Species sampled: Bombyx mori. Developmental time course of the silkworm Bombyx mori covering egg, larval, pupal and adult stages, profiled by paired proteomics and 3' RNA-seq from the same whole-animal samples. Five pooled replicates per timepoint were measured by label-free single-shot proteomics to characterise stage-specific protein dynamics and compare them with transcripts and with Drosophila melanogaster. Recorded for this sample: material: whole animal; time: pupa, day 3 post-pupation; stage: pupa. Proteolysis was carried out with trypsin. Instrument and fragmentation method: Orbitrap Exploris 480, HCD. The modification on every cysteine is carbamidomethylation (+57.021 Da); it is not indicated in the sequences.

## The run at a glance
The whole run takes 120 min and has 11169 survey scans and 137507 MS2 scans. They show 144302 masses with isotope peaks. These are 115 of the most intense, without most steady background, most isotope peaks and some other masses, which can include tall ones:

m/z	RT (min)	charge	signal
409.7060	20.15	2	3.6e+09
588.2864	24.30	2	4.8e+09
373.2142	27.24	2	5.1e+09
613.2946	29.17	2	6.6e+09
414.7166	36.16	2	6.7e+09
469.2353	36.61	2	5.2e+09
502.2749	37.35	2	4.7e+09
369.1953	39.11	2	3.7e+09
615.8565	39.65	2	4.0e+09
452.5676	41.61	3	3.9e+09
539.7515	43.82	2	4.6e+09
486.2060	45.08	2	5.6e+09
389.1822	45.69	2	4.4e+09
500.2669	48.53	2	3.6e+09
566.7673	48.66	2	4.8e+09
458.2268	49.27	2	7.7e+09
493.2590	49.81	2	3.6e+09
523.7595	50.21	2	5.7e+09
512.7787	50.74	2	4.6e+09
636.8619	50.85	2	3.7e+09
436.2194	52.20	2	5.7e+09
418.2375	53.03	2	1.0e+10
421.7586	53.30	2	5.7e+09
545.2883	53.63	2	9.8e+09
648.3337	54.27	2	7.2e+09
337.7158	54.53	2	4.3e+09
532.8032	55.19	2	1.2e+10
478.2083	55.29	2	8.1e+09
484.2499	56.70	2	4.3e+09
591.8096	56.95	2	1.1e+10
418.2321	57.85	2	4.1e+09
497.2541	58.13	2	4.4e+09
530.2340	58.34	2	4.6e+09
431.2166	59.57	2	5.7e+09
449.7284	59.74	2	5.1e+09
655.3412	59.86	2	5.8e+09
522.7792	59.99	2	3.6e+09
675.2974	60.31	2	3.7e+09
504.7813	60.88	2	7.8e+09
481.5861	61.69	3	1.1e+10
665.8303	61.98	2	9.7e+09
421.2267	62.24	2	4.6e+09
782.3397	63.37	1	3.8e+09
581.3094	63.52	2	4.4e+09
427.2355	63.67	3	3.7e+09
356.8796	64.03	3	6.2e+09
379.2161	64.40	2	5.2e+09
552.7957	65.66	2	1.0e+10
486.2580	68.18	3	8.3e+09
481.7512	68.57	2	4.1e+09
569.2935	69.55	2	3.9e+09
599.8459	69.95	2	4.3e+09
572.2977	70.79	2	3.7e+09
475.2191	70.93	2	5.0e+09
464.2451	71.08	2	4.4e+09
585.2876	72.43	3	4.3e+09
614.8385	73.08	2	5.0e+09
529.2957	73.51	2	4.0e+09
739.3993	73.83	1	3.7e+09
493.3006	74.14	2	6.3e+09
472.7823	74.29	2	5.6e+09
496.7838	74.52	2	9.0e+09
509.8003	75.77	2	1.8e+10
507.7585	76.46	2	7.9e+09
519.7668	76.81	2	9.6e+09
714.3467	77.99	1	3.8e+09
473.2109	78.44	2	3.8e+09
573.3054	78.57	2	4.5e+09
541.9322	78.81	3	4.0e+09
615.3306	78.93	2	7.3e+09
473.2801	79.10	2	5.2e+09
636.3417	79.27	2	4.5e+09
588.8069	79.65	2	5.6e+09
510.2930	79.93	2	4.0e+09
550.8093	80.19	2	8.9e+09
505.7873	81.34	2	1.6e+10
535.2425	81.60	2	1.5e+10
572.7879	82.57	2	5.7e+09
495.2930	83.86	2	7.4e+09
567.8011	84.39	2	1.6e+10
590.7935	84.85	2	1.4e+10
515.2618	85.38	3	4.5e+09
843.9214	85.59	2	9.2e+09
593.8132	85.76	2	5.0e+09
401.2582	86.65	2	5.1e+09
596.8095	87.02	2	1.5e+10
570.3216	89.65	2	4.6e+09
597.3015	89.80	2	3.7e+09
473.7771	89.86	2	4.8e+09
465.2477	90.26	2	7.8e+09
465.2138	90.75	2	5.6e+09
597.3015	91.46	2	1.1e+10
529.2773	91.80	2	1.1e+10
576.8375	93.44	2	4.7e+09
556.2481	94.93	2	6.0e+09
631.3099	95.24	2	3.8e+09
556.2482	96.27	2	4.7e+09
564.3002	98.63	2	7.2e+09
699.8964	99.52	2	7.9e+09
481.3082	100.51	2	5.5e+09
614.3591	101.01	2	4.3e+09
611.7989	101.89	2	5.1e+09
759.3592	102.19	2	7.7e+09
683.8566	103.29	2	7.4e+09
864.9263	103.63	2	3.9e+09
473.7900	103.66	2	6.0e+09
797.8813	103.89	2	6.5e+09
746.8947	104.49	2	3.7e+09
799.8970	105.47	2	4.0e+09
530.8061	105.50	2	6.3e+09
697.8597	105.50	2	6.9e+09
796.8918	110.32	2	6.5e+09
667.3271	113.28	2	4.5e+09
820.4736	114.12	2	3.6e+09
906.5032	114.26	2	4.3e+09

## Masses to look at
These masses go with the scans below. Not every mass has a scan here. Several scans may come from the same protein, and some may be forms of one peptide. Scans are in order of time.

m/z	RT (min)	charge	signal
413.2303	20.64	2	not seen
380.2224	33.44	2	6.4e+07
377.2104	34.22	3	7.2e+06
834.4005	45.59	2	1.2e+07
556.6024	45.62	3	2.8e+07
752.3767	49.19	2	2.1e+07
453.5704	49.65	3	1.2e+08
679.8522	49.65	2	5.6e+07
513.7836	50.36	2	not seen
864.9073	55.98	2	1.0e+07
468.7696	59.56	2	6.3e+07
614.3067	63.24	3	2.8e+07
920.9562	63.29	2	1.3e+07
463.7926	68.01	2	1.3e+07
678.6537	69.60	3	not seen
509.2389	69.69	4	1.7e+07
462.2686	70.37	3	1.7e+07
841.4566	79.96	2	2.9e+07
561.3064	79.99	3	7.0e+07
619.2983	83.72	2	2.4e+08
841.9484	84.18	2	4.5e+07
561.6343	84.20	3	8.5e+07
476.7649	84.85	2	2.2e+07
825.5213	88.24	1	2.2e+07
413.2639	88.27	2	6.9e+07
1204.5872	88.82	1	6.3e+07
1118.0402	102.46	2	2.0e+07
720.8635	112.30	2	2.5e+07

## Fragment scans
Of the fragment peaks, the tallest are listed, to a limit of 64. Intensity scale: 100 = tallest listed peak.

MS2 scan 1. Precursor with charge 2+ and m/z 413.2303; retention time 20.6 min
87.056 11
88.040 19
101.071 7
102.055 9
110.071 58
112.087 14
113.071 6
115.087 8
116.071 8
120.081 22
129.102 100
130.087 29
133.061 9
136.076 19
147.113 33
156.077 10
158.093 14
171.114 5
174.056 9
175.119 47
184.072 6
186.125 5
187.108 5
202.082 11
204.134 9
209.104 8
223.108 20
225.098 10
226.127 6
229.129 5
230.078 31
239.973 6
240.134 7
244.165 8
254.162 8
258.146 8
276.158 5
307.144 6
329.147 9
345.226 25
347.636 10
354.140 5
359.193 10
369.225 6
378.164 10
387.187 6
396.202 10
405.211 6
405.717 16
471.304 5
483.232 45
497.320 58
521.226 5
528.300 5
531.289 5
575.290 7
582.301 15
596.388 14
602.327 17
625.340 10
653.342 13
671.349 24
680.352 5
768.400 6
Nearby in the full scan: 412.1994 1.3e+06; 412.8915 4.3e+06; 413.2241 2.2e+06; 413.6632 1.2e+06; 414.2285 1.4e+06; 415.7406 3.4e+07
Assignments: 129.102: y(1)-H2O | 497.320: y(4) | 147.113: y(1) | 230.078: b(2) | 130.087: y(1)-NH3 | 88.040: imm D | 582.301: b(5) | 112.087: imm R-NH3 | 596.388: y(5) | 87.056: a(1) | 202.082: a(2) | 329.147: b(3) | 244.165: y(2)
Matches: {"NDVPRPK": 0.90}
Source protein: Class II aldolase/adducin N-terminal domain-containing protein (A0A8R2RAS1)

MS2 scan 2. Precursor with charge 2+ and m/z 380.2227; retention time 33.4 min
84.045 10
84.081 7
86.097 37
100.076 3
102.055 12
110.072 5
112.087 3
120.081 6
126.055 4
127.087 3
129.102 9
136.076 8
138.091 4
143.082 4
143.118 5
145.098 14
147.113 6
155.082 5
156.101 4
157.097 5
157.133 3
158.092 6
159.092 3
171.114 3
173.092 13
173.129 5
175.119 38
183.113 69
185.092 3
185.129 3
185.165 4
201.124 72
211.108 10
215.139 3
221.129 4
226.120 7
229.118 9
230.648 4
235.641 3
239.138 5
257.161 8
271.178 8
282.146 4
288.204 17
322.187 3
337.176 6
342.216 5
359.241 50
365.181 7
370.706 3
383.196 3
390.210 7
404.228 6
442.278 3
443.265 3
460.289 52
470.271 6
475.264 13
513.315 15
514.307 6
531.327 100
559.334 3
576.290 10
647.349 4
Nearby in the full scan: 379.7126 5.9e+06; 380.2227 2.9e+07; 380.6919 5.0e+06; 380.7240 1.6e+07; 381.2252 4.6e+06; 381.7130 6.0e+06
Assignments: 531.327: y(5) | 201.124: a(2) | 460.289: y(4) | 359.241: y(3) | 175.119: y(1) | 86.097: imm L/I | 288.204: y(2) | 513.315: y(5)-H2O | 145.098: internal AT-CO | 173.092: internal AT | 102.055: a(1) | 84.045: imm E-H2O | 211.108: b(2)-H2O | 229.118: b(2) | 257.161: y(5)-H2O^2+ | 271.178: y(2)-NH3 | 158.092: y(1)-NH3 | 155.082: internal AT-H2O | 342.216: y(3)-NH3 | 143.118: internal VA-CO | 282.146: b(3)-H2O | 230.648: y(4)^2+ | 185.129: internal AI | 383.196: b(4)-H2O | 157.133: internal AI-CO | 442.278: y(4)-H2O | 443.265: y(4)-NH3 | 112.087: imm R-NH3 | 171.114: internal VA
Matches: {"EVATAIR": 0.90}
Source protein: Small ribosomal subunit protein uS5 (RpS2, Q5UAP3)

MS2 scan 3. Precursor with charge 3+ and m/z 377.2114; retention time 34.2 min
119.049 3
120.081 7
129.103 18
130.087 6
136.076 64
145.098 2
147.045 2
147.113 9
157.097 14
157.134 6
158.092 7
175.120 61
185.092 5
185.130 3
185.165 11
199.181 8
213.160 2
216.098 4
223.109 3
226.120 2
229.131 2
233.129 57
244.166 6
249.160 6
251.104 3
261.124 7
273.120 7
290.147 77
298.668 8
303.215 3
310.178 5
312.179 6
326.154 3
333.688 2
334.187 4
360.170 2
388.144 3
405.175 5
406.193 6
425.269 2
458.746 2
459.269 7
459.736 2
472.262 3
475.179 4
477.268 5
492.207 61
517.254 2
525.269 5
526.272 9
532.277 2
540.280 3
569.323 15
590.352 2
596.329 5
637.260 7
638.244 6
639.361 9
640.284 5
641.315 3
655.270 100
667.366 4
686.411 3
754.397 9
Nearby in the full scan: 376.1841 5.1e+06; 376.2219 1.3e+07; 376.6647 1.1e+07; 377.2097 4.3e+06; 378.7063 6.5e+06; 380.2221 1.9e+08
Assignments: 136.076: imm Y | 175.120: y(1) | 185.165: a(2) | 754.397: y(7) | 298.668: y(5)^2+ | 459.269: y(4) | 158.092: y(1)-NH3 | 596.329: y(5) | 667.366: y(6) | 334.187: y(6)^2+ | 213.160: b(2)
Matches: {"VLYSAHNAVR": 0.90}
Source protein: Elongator complex protein 4 (692808, Q2F6A5)

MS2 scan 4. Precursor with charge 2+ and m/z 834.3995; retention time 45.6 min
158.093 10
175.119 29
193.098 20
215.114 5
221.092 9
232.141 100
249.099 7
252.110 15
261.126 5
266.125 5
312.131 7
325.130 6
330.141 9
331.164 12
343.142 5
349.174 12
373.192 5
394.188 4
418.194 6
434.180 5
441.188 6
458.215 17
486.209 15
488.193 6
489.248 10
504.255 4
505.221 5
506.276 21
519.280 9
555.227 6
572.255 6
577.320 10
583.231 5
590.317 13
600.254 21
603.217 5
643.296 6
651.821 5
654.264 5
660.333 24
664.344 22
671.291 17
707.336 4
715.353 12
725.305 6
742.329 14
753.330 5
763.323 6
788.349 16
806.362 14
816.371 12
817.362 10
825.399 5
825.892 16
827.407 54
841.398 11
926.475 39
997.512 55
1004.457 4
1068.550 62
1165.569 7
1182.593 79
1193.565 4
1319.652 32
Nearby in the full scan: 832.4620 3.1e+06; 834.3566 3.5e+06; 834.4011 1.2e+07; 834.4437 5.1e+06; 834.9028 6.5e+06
Assignments: 1182.593: y(11) | 1068.550: y(10) | 997.512: y(9) | 827.407: y(7) | 926.475: y(8) | 1319.652: y(12) | 175.119: y(1) | 660.333: y(12)^2+ | 664.344: y(6) | 506.276: y(4) | 600.254: b(5) | 193.098: a(2) | 458.215: a(4) | 671.291: b(6) | 825.892: parent-NH3^2+ | 252.110: internal HN | 486.209: b(4) | 742.329: b(7) | 715.353: y(13)-H2O^2+ | 841.398: b(8) | 158.093: y(1)-NH3 | 489.248: y(4)-NH3 | 221.092: b(2) | 1165.569: y(11)-NH3 | 572.255: a(5) | 643.296: a(6) | 725.305: b(7)-NH3 | 261.126: internal PY | 583.231: b(5)-NH3 | 654.264: b(6)-NH3 | 266.125: internal QH | 825.399: parent-H2O^2+ | 651.821: y(12)-NH3^2+ | 394.188: internal HNAA | 1004.457: b(9)
Matches: {"GYQHNAAVYSAPYAR": 0.99}
Source protein: Class II aldolase/adducin N-terminal domain-containing protein (A0A8R2RAS1)

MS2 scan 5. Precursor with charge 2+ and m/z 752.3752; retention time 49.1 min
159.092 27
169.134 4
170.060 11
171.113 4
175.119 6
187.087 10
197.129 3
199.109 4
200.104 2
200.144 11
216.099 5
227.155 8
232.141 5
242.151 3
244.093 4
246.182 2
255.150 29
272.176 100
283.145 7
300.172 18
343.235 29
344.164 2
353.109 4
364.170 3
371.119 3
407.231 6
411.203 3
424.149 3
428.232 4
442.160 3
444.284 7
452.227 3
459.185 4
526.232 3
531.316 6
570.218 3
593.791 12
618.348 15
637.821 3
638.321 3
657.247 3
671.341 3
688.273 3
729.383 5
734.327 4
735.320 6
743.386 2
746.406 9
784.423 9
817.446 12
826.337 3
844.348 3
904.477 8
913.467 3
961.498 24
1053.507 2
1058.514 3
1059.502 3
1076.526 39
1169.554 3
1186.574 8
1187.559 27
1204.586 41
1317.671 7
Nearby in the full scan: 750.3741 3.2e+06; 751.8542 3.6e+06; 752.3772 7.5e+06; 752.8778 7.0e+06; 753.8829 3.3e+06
Assignments: 272.176: a(2) | 1204.586: y(12) | 1076.526: y(11) | 343.235: y(3) | 1187.559: y(12)-NH3 | 159.092: imm W | 961.498: y(10) | 300.172: b(2) | 618.348: y(6) | 817.446: y(8) | 593.791: y(12)-H2O^2+ | 746.406: y(7) | 904.477: y(9) | 1186.574: y(12)-H2O | 1317.671: y(13) | 444.284: y(4) | 531.316: y(5) | 729.383: y(7)-NH3 | 216.099: internal QS | 244.093: internal QD | 199.109: internal TP | 169.134: internal PV-CO | 428.232: b(3) | 171.113: internal TP-CO | 526.232: b(4)-NH3 | 1059.502: y(11)-NH3 | 1058.514: y(11)-H2O | 197.129: internal PV | 411.203: b(3)-NH3 | 242.151: internal IQ | 246.182: y(2) | 200.104: internal AQ
Matches: {"WIQDGSAQSSTPVK": 0.99}
Source protein: Class II aldolase/adducin N-terminal domain-containing protein (A0A8R2RAS1)

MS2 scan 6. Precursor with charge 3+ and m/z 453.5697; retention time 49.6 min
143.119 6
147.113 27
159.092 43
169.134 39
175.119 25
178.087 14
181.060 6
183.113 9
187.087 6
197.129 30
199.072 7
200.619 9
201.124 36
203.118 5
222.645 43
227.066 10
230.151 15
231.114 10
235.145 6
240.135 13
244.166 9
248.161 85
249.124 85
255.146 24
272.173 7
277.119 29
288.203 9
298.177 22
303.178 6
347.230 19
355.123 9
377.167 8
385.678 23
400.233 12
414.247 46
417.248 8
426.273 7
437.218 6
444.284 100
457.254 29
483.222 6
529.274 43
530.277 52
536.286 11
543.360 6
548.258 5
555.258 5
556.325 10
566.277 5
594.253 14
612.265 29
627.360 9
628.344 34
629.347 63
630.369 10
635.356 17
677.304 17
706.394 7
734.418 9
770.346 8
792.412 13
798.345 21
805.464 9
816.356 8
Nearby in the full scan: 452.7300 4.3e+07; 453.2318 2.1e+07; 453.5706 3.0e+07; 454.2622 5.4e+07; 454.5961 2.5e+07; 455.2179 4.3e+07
Assignments: 444.284: y(4) | 248.161: y(2) | 159.092: imm W | 222.645: y(4)^2+ | 612.265: b(5)-H2O | 147.113: y(1) | 298.177: internal PVT | 798.345: b(6)-H2O | 347.230: y(3) | 230.151: y(2)-H2O | 227.066: b(2)-H2O | 355.123: b(3)-H2O | 816.356: b(6) | 426.273: y(4)-H2O | 483.222: b(4)-H2O
Matches: {"EDQKEWVPVTK": 0.99}
Source protein: Small ribosomal subunit protein uS5 (RpS2, Q5UAP3)

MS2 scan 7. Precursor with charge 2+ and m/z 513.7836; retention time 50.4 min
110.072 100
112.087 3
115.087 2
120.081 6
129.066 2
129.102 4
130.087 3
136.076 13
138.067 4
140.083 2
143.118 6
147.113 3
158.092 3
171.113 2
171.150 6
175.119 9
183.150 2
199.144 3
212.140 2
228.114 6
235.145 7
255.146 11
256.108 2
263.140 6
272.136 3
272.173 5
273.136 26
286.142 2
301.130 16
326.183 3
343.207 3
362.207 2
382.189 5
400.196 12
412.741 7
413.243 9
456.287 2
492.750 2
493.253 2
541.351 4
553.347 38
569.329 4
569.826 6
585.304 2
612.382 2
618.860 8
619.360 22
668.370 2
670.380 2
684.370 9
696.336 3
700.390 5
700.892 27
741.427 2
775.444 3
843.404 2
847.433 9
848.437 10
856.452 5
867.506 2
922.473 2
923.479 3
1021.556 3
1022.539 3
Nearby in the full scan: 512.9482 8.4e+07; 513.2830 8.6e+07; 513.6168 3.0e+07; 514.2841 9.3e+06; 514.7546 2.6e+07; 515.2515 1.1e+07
Assignments: 175.119: y(1) | 143.118: a(2) | 856.452: y(8) | 541.351: y(5) | 112.087: imm R-NH3 | 158.092: y(1)-NH3 | 171.113: b(2) | 670.380: y(6) | 741.427: y(7) | 362.207: y(7)-H2O^2+ | 286.142: b(3)
Matches: {"AVDAEGPLVR": 0.80}
Source protein: ADAM10 endopeptidase (A0A8R2LXY1), if the peptide is right
Looks chimeric with: HYVVVDRDPIAPR, charge 3, m/z 512.95; its peaks: 272.173: y(2) | 301.130: b(2) | 343.207: y(3) | 400.196: b(3) | 553.347: y(5) | 668.370: y(6)

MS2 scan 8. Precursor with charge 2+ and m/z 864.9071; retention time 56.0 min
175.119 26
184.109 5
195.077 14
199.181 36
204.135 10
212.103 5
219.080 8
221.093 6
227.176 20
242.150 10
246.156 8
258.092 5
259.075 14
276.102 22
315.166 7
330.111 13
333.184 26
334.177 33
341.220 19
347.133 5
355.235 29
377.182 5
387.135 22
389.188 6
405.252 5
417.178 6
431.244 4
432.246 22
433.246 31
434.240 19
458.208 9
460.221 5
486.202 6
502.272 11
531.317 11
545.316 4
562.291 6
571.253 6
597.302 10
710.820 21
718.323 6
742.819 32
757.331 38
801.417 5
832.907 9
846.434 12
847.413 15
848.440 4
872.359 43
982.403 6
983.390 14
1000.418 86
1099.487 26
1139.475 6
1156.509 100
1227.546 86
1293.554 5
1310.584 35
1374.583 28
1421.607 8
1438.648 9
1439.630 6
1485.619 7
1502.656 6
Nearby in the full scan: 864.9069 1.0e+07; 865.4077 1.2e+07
Assignments: 1156.509: y(10) | 1227.546: y(11) | 1000.418: y(8) | 872.359: y(7) | 757.331: y(6) | 199.181: a(2) | 1310.584: y(12)-CH4SO | 742.819: y(13)-H2O^2+ | 355.235: b(3) | 1374.583: y(12) | 1099.487: y(9) | 175.119: y(1) | 276.102: internal QM[+15.9949] | 227.176: b(2) | 434.240: y(4) | 983.390: y(8)-NH3 | 502.272: b(4) | 597.302: y(5) | 242.150: internal LQ | 1438.648: y(13)-CH4SO | 832.907: parent-CH4SO^2+ | 219.080: internal M[+15.9949]A | 246.156: y(2) | 1485.619: y(13)-NH3 | 982.403: y(8)-H2O | 389.188: internal LQM[+15.9949] | 1139.475: y(10)-NH3 | 460.221: internal LQM[+15.9949]A
Matches: {"LLQM[+15.9949]AGVQDCYTSAR": 0.99}
Source protein: Small ribosomal subunit protein uS5 (RpS2, Q5UAP3)

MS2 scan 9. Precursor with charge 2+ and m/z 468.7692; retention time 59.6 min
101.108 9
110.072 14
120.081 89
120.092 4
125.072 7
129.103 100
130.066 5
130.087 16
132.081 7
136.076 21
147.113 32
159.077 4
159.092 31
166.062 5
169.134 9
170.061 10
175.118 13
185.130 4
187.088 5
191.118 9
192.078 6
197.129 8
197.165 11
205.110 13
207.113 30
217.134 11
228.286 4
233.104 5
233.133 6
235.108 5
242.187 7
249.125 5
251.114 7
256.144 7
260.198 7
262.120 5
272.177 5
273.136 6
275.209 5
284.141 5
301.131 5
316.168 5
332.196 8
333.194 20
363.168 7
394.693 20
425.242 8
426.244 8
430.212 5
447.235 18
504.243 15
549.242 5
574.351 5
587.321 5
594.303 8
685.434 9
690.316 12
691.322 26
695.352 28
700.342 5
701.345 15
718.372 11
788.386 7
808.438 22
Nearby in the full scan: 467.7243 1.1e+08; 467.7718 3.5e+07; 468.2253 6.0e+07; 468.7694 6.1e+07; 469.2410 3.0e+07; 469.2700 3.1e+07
Assignments: 129.103: y(1)-H2O | 120.081: imm F | 147.113: y(1) | 159.092: imm W | 695.352: y(5) | 808.438: y(6) | 333.194: y(2) | 447.235: y(3) | 130.087: y(1)-NH3 | 101.108: a(1) | 594.303: y(4) | 363.168: internal TFN | 242.187: b(2) | 430.212: y(3)-NH3 | 587.321: b(5)-NH3 | 316.168: y(2)-NH3
Matches: {"KLTFNWK": 0.99}
Source protein: ATP synthase protein 8 (mt:ATPase8, Q9ME79)

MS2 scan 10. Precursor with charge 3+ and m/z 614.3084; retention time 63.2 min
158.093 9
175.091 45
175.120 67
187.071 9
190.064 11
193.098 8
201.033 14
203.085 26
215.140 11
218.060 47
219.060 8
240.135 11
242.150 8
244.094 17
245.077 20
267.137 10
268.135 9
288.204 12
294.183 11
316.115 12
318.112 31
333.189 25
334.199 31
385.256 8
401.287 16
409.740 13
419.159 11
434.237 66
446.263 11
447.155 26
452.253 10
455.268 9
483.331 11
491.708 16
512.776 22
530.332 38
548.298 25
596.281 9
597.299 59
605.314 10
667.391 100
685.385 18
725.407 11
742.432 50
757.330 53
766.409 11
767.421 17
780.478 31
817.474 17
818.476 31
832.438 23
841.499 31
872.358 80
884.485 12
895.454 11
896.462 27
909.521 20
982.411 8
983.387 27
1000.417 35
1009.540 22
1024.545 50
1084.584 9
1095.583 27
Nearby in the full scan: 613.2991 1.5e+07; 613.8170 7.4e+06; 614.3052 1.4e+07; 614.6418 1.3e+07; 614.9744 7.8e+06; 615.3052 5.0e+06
Against scan 8, this peptide measures about 112.10 Da heavier. Recurring here: scan 8's y(1), y(4), y(5), y(6), y(7) and y(8).
Assignments: 667.391: b(6)-H2O | 872.358: y(7) | 175.120: y(1) | 434.237: y(4) | 597.299: y(5) | 757.330: y(6) | 742.432: b(7) | 1000.417: y(8) | 841.499: b(8) | 334.199: b(6)-H2O^2+ | 983.387: y(8)-NH3 | 333.189: y(3) | 244.094: internal QD | 491.708: y(8)-H2O^2+ | 483.331: b(4) | 725.407: b(7)-NH3 | 158.093: y(1)-NH3 | 1084.584: b(10) | 982.411: y(8)-H2O | 242.150: internal LQ
Matches: {"KLLQMAGVQDCYTSAR": 0.99}
Source protein: Small ribosomal subunit protein uS5 (RpS2, Q5UAP3)
Looks chimeric with: MADEIHEIIR, charge 2, m/z 613.82; its peaks: 203.085: b(2) | 288.204: y(2) | 318.112: b(3) | 401.287: y(3) | 447.155: b(4) | 530.332: y(4) | 780.478: y(6) | 909.521: y(7) | 1024.545: y(8) | 1095.583: y(9)

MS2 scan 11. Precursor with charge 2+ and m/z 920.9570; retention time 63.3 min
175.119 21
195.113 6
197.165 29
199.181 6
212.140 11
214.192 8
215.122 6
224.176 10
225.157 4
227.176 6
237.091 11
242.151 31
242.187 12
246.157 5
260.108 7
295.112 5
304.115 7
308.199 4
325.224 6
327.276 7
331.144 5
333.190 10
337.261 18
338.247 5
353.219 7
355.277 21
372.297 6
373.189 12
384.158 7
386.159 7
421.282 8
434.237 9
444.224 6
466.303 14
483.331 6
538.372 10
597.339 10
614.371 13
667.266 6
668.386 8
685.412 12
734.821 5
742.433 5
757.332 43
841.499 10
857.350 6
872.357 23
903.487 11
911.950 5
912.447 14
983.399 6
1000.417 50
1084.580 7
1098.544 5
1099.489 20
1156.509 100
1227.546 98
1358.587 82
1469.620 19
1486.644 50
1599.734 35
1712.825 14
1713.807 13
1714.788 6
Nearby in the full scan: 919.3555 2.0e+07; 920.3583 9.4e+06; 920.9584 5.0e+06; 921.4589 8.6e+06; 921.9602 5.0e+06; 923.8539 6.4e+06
Same neutral mass as scan 10, at another charge and at about the same time. The peaks in common include that scan's b(8), b(10), y(1), y(3), y(4), y(6), y(7) and y(8).
Assignments: 1156.509: y(10) | 1227.546: y(11) | 1358.587: y(12) | 1000.417: y(8) | 1486.644: y(13) | 757.332: y(6) | 1599.734: y(14) | 242.151: internal LQ | 872.357: y(7) | 175.119: y(1) | 1099.489: y(9) | 1469.620: y(13)-NH3 | 337.261: b(3)-H2O | 466.303: b(4)-NH3 | 912.447: parent-NH3^2+ | 1712.825: y(15) | 614.371: b(5) | 685.412: b(6) | 242.187: b(2) | 373.189: internal LQM | 841.499: b(8) | 597.339: b(5)-NH3 | 333.190: y(3) | 224.176: b(2)-H2O | 434.237: y(4) | 668.386: b(6)-NH3 | 214.192: a(2) | 260.108: internal QM | 327.276: a(3) | 1084.580: b(10) | 483.331: b(4) | 199.181: internal LL-CO | 227.176: internal LL | 983.399: y(8)-NH3 | 911.950: parent-H2O^2+ | 246.157: y(2) | 734.821: y(13)-H2O^2+ | 742.433: b(7) | 338.247: b(3)-NH3 | 331.144: internal QMA | 225.157: b(2)-NH3
Matches: {"KLLQMAGVQDCYTSAR": 0.99}
Source protein: Small ribosomal subunit protein uS5 (RpS2, Q5UAP3)

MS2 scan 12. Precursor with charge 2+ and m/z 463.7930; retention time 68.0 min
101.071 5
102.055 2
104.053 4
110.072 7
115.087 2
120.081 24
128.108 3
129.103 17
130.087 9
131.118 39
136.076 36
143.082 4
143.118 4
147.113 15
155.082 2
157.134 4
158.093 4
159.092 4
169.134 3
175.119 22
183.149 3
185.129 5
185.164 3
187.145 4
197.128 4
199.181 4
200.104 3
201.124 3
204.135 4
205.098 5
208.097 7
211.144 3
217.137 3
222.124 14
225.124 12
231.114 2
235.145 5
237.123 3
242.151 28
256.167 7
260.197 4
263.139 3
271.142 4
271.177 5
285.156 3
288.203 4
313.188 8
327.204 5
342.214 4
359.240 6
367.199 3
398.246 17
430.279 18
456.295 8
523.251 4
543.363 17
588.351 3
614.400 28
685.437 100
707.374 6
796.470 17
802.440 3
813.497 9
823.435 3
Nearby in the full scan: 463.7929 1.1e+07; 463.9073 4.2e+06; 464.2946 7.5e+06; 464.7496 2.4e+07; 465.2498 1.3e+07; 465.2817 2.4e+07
Assignments: 685.437: y(7) | 614.400: y(6) | 242.151: b(2) | 175.119: y(1) | 430.279: y(4) | 796.470: y(8)-NH3 | 543.363: y(5) | 225.124: b(2)-NH3 | 813.497: y(8) | 313.188: b(3) | 256.167: internal AAL | 359.240: y(3) | 185.129: internal AL | 327.204: internal AALA | 101.071: imm Q | 271.177: y(2)-NH3 | 143.082: internal AA | 157.134: internal AL-CO | 342.214: y(3)-NH3 | 158.093: y(1)-NH3 | 271.142: internal QAA | 288.203: y(2) | 200.104: internal QA | 367.199: b(4)-NH3 | 115.087: internal AA-CO
Matches: {"LQAALAALR": 0.99}
Source protein: Exocyst complex component Sec3 C-terminal domain-containing protein (A0A8R2R592)

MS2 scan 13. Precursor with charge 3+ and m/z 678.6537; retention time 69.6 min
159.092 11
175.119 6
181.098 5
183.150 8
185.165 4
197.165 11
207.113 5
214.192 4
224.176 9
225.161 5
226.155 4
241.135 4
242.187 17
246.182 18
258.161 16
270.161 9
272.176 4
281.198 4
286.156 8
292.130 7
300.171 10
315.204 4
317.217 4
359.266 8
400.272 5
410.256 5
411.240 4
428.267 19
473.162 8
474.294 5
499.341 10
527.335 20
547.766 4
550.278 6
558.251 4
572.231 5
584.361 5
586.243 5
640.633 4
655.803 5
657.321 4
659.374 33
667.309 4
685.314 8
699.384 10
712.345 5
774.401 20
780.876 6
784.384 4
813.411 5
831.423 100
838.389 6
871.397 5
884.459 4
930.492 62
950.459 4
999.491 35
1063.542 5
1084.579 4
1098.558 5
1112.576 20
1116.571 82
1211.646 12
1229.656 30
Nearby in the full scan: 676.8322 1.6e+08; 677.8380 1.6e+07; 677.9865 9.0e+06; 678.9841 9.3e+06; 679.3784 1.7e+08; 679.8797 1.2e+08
Assignments: 780.876: y(12)^2+ | 838.389: y(13)^2+ | 175.119: y(1) | 655.803: y(10)^2+ | 712.345: y(11)^2+ | 547.766: y(8)^2+ | 640.633: y(15)^3+
Matches: {"NPFDHITDNEIDEYRR": 0.90}
Source protein: Class II aldolase/adducin N-terminal domain-containing protein (A0A8R2RAS1)

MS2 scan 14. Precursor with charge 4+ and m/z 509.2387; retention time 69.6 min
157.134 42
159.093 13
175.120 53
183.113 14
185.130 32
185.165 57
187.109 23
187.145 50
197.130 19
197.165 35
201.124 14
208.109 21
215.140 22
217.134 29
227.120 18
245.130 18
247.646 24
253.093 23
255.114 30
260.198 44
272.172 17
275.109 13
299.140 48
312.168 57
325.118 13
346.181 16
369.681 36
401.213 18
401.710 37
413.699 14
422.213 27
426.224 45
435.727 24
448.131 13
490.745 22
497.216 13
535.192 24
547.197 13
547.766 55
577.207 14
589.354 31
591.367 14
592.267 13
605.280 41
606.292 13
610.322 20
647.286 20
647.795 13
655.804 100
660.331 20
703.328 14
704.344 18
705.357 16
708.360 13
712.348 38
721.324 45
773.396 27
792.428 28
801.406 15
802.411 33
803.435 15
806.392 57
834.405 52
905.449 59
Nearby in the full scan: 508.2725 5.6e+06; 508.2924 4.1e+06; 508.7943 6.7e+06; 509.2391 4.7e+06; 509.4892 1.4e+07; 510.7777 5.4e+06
Same neutral mass as scan 13, at another charge and at about the same time. The peaks in common include that scan's y(1), y(8)^2+, y(10)^2+ and y(11)^2+.
Assignments: 655.804: y(10)^2+ | 312.168: y(4)^2+ | 547.766: y(8)^2+ | 175.120: y(1) | 834.405: y(6)-NH3 | 426.224: y(6)^2+ | 721.324: y(5)-NH3 | 605.280: y(9)^2+ | 712.348: y(11)^2+ | 369.681: y(5)^2+ | 247.646: y(3)^2+ | 490.745: y(7)^2+ | 647.286: y(10)-NH3^2+ | 497.216: internal PFDH
Matches: {"NPFDHITDNEIDEYRR": 0.99}
Source protein: Class II aldolase/adducin N-terminal domain-containing protein (A0A8R2RAS1)

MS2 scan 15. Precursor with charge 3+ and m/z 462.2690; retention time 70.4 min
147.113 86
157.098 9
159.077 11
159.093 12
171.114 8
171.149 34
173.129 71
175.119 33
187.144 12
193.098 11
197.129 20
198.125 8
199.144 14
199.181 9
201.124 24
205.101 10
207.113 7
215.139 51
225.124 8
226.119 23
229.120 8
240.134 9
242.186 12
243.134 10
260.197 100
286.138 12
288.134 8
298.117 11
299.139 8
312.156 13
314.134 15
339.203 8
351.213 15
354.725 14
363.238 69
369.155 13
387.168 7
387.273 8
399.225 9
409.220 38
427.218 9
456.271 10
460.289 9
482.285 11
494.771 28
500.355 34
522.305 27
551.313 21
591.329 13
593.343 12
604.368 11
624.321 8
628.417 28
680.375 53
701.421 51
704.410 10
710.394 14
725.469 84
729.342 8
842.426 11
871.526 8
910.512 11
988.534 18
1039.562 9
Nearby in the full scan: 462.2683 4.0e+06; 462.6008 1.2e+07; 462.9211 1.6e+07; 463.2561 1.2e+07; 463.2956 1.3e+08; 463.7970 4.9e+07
Assignments: 147.113: y(1) | 701.421: y(6) | 171.149: a(2) | 351.213: y(6)^2+ | 199.144: b(2) | 159.093: imm W | 604.368: y(5) | 871.526: y(8)
Matches: {"VVEWAVPSEIKK": 0.90}
Source protein: Aspartate decarboxylase (H9JRC8)

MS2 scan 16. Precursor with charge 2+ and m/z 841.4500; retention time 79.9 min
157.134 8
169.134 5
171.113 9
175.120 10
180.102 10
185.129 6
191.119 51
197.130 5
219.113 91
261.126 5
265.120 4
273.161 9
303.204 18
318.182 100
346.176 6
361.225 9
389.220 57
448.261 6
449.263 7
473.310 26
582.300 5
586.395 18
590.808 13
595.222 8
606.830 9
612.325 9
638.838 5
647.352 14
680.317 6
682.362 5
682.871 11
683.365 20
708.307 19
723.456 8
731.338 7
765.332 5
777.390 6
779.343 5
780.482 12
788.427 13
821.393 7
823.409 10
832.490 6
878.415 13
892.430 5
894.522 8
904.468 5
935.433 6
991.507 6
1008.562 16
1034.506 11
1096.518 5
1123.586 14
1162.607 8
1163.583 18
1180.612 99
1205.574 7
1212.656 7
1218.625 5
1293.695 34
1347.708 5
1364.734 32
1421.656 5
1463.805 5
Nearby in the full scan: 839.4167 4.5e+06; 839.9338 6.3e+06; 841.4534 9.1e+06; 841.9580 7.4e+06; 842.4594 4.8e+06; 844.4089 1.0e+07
Assignments: 318.182: b(3) | 1180.612: y(12) | 219.113: b(2) | 389.220: b(4) | 191.119: a(2) | 1293.695: y(13) | 1364.734: y(14) | 473.310: y(5) | 303.204: y(3) | 586.395: y(6) | 1163.583: y(12)-NH3 | 1008.562: y(10) | 1123.586: y(11) | 647.352: y(13)^2+ | 590.808: y(12)^2+ | 780.482: y(8) | 682.871: y(14)^2+ | 361.225: a(4) | 171.113: internal VA | 157.134: internal AI-CO | 894.522: y(9) | 1162.607: y(12)-H2O | 723.456: y(7) | 185.129: internal AI | 638.838: y(13)-NH3^2+ | 1096.518: b(11) | 1463.805: y(15) | 1347.708: y(14)-NH3 | 582.300: y(12)-NH3^2+
Matches: {"AFVAIGDNNGHIGLGVK": 0.90}
Source protein: Small ribosomal subunit protein uS5 (RpS2, Q5UAP3)

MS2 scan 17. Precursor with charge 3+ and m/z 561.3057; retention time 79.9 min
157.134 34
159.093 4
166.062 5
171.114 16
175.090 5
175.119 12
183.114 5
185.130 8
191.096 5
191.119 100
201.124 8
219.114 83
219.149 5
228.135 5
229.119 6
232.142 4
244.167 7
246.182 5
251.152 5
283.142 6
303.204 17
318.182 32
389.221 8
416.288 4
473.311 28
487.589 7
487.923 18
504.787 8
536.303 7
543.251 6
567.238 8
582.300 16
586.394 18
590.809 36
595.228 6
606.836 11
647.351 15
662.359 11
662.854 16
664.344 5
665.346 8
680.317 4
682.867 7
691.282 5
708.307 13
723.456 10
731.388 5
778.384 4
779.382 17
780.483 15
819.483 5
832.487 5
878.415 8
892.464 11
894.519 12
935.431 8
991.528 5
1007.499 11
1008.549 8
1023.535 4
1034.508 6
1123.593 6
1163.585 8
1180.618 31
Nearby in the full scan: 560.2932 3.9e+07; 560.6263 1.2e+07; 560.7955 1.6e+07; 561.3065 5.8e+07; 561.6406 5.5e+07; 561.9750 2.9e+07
Same neutral mass as scan 16, at another charge and at about the same time. The peaks in common include that scan's y(7), y(8), y(9), y(11), y(12), y(12)^2+, y(13)^2+ and y(14)^2+.
Assignments: 191.119: a(2) | 219.114: b(2) | 590.809: y(12)^2+ | 157.134: internal AI-CO | 318.182: b(3) | 1180.618: y(12) | 473.311: y(5) | 586.394: y(6) | 303.204: y(3) | 582.300: y(12)-NH3^2+ | 171.114: internal VA | 647.351: y(13)^2+ | 780.483: y(8) | 894.519: y(9) | 723.456: y(7) | 185.130: internal AI | 389.221: b(4) | 1163.585: y(12)-NH3 | 504.787: y(10)^2+ | 682.867: y(14)^2+ | 1123.593: y(11) | 228.135: internal GLG | 246.182: y(2) | 251.152: internal HI | 991.528: y(10)-NH3 | 416.288: y(4)
Matches: {"AFVAIGDNNGHIGLGVK": 0.99}
Source protein: Small ribosomal subunit protein uS5 (RpS2, Q5UAP3)

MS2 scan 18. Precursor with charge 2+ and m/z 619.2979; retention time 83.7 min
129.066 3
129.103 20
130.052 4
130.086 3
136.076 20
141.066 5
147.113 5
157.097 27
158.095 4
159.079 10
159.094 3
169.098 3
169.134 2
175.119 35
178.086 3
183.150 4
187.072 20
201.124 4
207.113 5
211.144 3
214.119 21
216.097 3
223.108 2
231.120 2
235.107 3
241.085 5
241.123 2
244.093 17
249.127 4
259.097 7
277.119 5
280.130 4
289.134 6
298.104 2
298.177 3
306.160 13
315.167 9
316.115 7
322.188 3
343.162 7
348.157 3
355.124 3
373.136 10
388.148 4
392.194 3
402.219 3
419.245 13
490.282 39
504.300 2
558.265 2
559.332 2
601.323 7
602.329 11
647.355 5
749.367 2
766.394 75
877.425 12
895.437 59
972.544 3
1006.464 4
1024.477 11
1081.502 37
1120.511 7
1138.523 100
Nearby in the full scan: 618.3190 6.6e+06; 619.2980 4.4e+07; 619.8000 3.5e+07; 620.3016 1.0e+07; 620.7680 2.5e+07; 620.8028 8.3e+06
Assignments: 1138.523: y(10) | 766.394: y(6) | 895.437: y(7) | 490.282: y(4) | 1081.502: y(9) | 175.119: y(1) | 157.097: b(2) | 214.119: b(3) | 129.103: a(2) | 187.072: internal GE | 244.093: internal GGE | 419.245: y(3) | 306.160: y(2) | 877.425: y(7)-H2O | 1024.477: y(8) | 159.079: internal GE-CO | 373.136: internal GGEE | 315.167: a(4) | 316.115: internal GEE | 1120.511: y(10)-H2O | 343.162: b(4) | 289.134: y(2)-NH3 | 277.119: internal EF | 158.095: y(1)-NH3 | 1006.464: y(8)-H2O | 348.157: internal FEA | 402.219: y(3)-NH3 | 298.104: internal GEE-H2O | 749.367: y(6)-NH3
Matches: {"VGGEEFEALMR": 0.99}
Source protein: Class II aldolase/adducin N-terminal domain-containing protein (A0A8R2RAS1)

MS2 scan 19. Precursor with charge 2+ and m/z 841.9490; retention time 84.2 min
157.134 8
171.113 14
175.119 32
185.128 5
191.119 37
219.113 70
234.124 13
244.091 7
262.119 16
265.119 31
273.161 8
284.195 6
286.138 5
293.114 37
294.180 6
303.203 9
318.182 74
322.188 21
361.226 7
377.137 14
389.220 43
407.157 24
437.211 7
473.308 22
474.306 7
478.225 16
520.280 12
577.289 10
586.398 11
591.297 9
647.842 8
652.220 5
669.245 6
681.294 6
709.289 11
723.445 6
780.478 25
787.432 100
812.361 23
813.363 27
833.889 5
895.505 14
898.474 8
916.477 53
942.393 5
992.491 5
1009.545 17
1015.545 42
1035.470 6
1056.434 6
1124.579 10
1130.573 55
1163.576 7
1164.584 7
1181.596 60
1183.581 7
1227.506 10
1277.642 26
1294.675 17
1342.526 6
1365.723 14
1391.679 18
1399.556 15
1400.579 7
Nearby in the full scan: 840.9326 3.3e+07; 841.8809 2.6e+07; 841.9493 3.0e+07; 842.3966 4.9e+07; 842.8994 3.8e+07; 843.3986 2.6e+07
Compared with scan 17, this peptide measures about 0.99 Da heavier. Recurring here: that scan's b(2), b(3), b(4), y(3), y(5), y(6), y(7) and y(8). Moved by the same mass, divided by the ion's charge: scan 17's y(9) to 895.505, y(11) to 1124.579, y(12) to 1181.596, y(12)^2+ to 591.297, y(13)^2+ to 647.842.
Assignments: 318.182: b(3) | 219.113: b(2) | 1181.596: y(12) | 389.220: b(4) | 191.119: a(2) | 1277.642: y(13)-NH3 | 780.478: y(8) | 473.308: y(5) | 1294.675: y(13) | 1009.545: y(10) | 1365.723: y(14) | 895.505: y(9) | 171.113: internal VA | 586.398: y(6) | 1124.579: y(11) | 303.203: y(3) | 591.297: y(12)^2+ | 157.134: internal AI-CO | 647.842: y(13)^2+ | 1164.584: y(12)-NH3 | 361.226: a(4) | 1163.576: y(12)-H2O | 723.445: y(7) | 284.195: internal VAI | 286.138: internal IGD | 185.128: internal AI
Matches: {"AFVAIGDNN[+0.9840]GHIGLGVK": 0.99}
Source protein: Small ribosomal subunit protein uS5 (RpS2, Q5UAP3)

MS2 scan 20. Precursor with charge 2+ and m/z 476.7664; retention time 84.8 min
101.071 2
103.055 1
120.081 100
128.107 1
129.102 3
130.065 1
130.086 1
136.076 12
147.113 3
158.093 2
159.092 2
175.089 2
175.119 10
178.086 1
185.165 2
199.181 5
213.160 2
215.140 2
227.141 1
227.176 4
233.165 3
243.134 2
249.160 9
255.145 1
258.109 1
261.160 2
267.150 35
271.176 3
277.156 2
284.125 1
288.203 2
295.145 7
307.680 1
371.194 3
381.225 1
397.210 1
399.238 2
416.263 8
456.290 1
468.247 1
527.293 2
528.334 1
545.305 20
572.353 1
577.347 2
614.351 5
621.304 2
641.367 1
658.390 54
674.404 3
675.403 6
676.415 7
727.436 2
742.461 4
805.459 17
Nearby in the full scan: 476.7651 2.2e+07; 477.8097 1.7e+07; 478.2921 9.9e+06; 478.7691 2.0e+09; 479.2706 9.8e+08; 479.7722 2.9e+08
Assignments: 120.081: imm F | 658.390: y(5) | 267.150: a(2) | 545.305: y(4) | 805.459: y(6) | 175.119: y(1) | 416.263: y(3) | 295.145: b(2) | 371.194: internal LEQ | 233.165: internal FL-CO | 271.176: y(2)-NH3 | 158.093: y(1)-NH3 | 288.203: y(2) | 215.140: internal LE-CO | 527.293: y(4)-H2O | 399.238: y(3)-NH3 | 101.071: imm Q | 243.134: internal LE | 261.160: internal FL | 641.367: y(5)-NH3 | 258.109: internal EQ
Matches: {"FFLEQIR": 0.99}
Source protein: Aspartate decarboxylase (H9JRC8)

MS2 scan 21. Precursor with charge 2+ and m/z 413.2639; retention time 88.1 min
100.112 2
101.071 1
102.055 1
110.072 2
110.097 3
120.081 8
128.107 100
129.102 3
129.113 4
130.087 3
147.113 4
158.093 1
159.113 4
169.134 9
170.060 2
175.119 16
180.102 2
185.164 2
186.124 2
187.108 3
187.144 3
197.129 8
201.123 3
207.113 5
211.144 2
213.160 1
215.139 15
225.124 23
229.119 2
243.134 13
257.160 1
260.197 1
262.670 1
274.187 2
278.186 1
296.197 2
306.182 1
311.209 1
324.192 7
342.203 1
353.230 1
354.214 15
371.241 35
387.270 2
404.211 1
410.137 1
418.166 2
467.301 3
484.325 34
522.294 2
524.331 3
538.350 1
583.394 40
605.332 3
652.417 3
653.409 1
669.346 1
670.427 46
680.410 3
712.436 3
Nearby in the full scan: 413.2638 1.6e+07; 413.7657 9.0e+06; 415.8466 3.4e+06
Assignments: 128.107: a(1) | 670.427: y(6) | 583.394: y(5) | 371.241: y(3) | 484.325: y(4) | 225.124: b(2)-H2O | 175.119: y(1) | 354.214: y(3)-NH3 | 215.139: a(2) | 243.134: b(2) | 169.134: internal PV-CO | 197.129: internal PV | 324.192: b(3)-H2O | 129.113: imm R | 159.113: internal SV-CO | 467.301: y(4)-NH3 | 187.108: internal SV | 652.417: y(6)-H2O | 274.187: y(2) | 211.144: internal LP | 185.164: internal VL-CO | 257.160: y(2)-NH3 | 213.160: internal VL | 158.093: y(1)-NH3 | 353.230: y(3)-H2O | 342.203: b(3)
Matches: {"[+42.0106]-LSVLPVR": 0.85}
Source protein: Small ribosomal subunit protein uS5 (RpS2, Q5UAP3)

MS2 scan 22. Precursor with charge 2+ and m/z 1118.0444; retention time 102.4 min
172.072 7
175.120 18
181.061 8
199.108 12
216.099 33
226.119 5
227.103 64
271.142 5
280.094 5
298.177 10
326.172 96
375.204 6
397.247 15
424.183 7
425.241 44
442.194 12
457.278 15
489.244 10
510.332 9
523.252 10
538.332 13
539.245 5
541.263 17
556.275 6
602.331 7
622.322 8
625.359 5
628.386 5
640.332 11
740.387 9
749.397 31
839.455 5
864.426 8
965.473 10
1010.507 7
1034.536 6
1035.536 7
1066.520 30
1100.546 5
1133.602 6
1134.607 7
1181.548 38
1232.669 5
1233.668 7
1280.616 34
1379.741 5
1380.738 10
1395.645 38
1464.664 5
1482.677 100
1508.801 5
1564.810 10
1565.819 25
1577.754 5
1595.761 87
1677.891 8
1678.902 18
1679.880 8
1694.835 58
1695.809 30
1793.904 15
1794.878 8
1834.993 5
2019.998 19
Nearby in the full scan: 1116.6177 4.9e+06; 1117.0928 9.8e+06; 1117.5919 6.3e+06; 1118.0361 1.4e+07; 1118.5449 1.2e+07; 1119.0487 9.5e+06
Assignments: 1482.677: y(13) | 326.172: internal PEV | 1595.761: y(14) | 227.103: internal PE | 1694.835: y(15) | 425.241: internal PEVV | 1181.548: y(10) | 1395.645: y(12) | 1280.616: y(11) | 216.099: b(2) | 749.397: y(6) | 1066.520: y(9) | 2019.998: y(18) | 175.120: y(1) | 541.263: b(5) | 1793.904: y(16) | 199.108: internal PE-CO | 442.194: b(4) | 640.332: b(6) | 523.252: b(5)-H2O | 965.473: y(8) | 489.244: y(4) | 864.426: y(7) | 622.322: b(6)-H2O | 1010.507: y(18)^2+ | 602.331: y(5) | 424.183: b(4)-H2O | 375.204: y(3) | 1577.754: y(14)-H2O | 625.359: internal PEVVLS | 1464.664: y(13)-H2O | 226.119: internal QP
Matches: {"SQPEVVLSDVDTTDFLNAER": 0.99}
Source protein: Class II aldolase/adducin N-terminal domain-containing protein (A0A8R2RAS1)
Looks chimeric with: GNVEGVLGQFVVQYDVERPK, charge 2, m/z 1117.09; its peaks: 172.072: b(2) | 271.142: b(3) | 556.275: b(6) | 1034.536: y(8) | 1133.602: y(9) | 1232.669: y(10) | 1379.741: y(11) | 1564.810: y(13)

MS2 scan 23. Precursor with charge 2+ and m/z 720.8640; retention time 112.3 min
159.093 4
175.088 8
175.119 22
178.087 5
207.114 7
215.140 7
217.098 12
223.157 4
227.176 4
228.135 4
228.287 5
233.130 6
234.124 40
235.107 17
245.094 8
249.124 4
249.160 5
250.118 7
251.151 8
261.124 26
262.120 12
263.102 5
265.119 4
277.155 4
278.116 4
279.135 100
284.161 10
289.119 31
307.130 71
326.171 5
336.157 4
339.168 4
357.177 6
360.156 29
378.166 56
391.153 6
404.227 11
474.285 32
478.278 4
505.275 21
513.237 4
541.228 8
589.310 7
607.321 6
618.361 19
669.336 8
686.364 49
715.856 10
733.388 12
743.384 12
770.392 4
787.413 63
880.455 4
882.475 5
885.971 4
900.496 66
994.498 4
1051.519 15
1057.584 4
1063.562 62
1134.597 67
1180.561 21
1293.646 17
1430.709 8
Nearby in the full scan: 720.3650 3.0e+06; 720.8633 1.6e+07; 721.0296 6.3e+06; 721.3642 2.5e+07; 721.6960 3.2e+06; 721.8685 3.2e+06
Assignments: 279.135: a(2) | 307.130: b(2) | 1134.597: y(9) | 900.496: y(7) | 787.413: y(6) | 1063.562: y(8) | 378.166: b(3) | 686.364: y(5) | 474.285: y(3) | 289.119: b(2)-H2O | 360.156: b(3)-H2O | 175.119: y(1) | 235.107: internal YA | 669.336: y(5)-NH3 | 541.228: b(4) | 589.310: y(4) | 215.140: internal LT | 207.114: internal YA-CO | 249.160: internal YL-CO | 326.171: internal PDL | 513.237: a(4) | 277.155: internal YL | 159.093: imm W | 770.392: y(6)-NH3
Matches: {"[+42.0106]-TYAYLTPDLWR": 0.80}
Source protein: Small ribosomal subunit protein uS5 (RpS2, Q5UAP3), if the peptide is right

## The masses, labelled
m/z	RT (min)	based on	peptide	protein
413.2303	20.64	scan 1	NDVPRPK	Class II aldolase/adducin N-terminal domain-containing protein (A0A8R2RAS1)
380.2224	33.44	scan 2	EVATAIR	RpS2
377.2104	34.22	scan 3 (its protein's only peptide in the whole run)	VLYSAHNAVR	Elongator complex protein 4 (Q2F6A5) (rests on one peptide)
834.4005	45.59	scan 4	GYQHNAAVYSAPYAR	Class II aldolase/adducin N-terminal domain-containing protein (A0A8R2RAS1)
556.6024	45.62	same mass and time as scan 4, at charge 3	GYQHNAAVYSAPYAR	Class II aldolase/adducin N-terminal domain-containing protein (A0A8R2RAS1)
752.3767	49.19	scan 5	WIQDGSAQSSTPVK	Class II aldolase/adducin N-terminal domain-containing protein (A0A8R2RAS1)
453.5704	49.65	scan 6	EDQKEWVPVTK	RpS2
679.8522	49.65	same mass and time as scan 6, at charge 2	EDQKEWVPVTK	RpS2
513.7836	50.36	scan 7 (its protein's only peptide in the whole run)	AVDAEGPLVR (uncertain)	ADAM10 endopeptidase (A0A8R2LXY1), if the peptide is right (rests on one peptide)
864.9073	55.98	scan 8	LLQM[+15.9949]AGVQDCYTSAR	RpS2
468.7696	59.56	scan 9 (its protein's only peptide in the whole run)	KLTFNWK	mt:ATPase8 (rests on one peptide)
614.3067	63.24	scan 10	KLLQMAGVQDCYTSAR	RpS2
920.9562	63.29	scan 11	KLLQMAGVQDCYTSAR	RpS2
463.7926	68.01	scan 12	LQAALAALR	Exocyst complex component Sec3 C-terminal domain-containing protein (A0A8R2R592)
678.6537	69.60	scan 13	NPFDHITDNEIDEYRR	Class II aldolase/adducin N-terminal domain-containing protein (A0A8R2RAS1)
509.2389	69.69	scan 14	NPFDHITDNEIDEYRR	Class II aldolase/adducin N-terminal domain-containing protein (A0A8R2RAS1)
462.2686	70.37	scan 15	VVEWAVPSEIKK	Aspartate decarboxylase (H9JRC8)
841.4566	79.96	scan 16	AFVAIGDNNGHIGLGVK	RpS2
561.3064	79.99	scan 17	AFVAIGDNNGHIGLGVK	RpS2
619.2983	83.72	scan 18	VGGEEFEALMR	Class II aldolase/adducin N-terminal domain-containing protein (A0A8R2RAS1)
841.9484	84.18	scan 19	AFVAIGDNN[+0.9840]GHIGLGVK	RpS2
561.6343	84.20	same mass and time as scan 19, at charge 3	AFVAIGDNN[+0.9840]GHIGLGVK	RpS2
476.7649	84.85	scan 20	FFLEQIR	Aspartate decarboxylase (H9JRC8)
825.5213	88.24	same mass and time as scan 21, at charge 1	[+42.0106]-LSVLPVR	RpS2
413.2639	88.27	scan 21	[+42.0106]-LSVLPVR	RpS2
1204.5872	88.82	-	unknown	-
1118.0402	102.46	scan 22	SQPEVVLSDVDTTDFLNAER	Class II aldolase/adducin N-terminal domain-containing protein (A0A8R2RAS1)
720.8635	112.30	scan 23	[+42.0106]-TYAYLTPDLWR (uncertain)	RpS2, if the peptide is right

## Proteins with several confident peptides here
- Scans 1, 4, 5, 13, 14, 18 and 22: 6 peptides of Class II aldolase/adducin N-terminal domain-containing protein (A0A8R2RAS1). These scans cover residues 340-350, 370-376, 450-463, 543-573 and 631-650 of its 1379 residues.
- Scans 2, 6, 8, 10, 11, 16, 17, 19 and 21: 6 peptides of Small ribosomal subunit protein uS5 (RpS2, Q5UAP3). These scans cover residues 45-55, 116-132, 136-142, 150-156 and 202-217 of its 261 residues. Scan 23 may belong here too.
- Scans 15 and 20: 2 peptides of Aspartate decarboxylase (H9JRC8). These scans cover residues 57-68 and 405-411 of its 511 residues.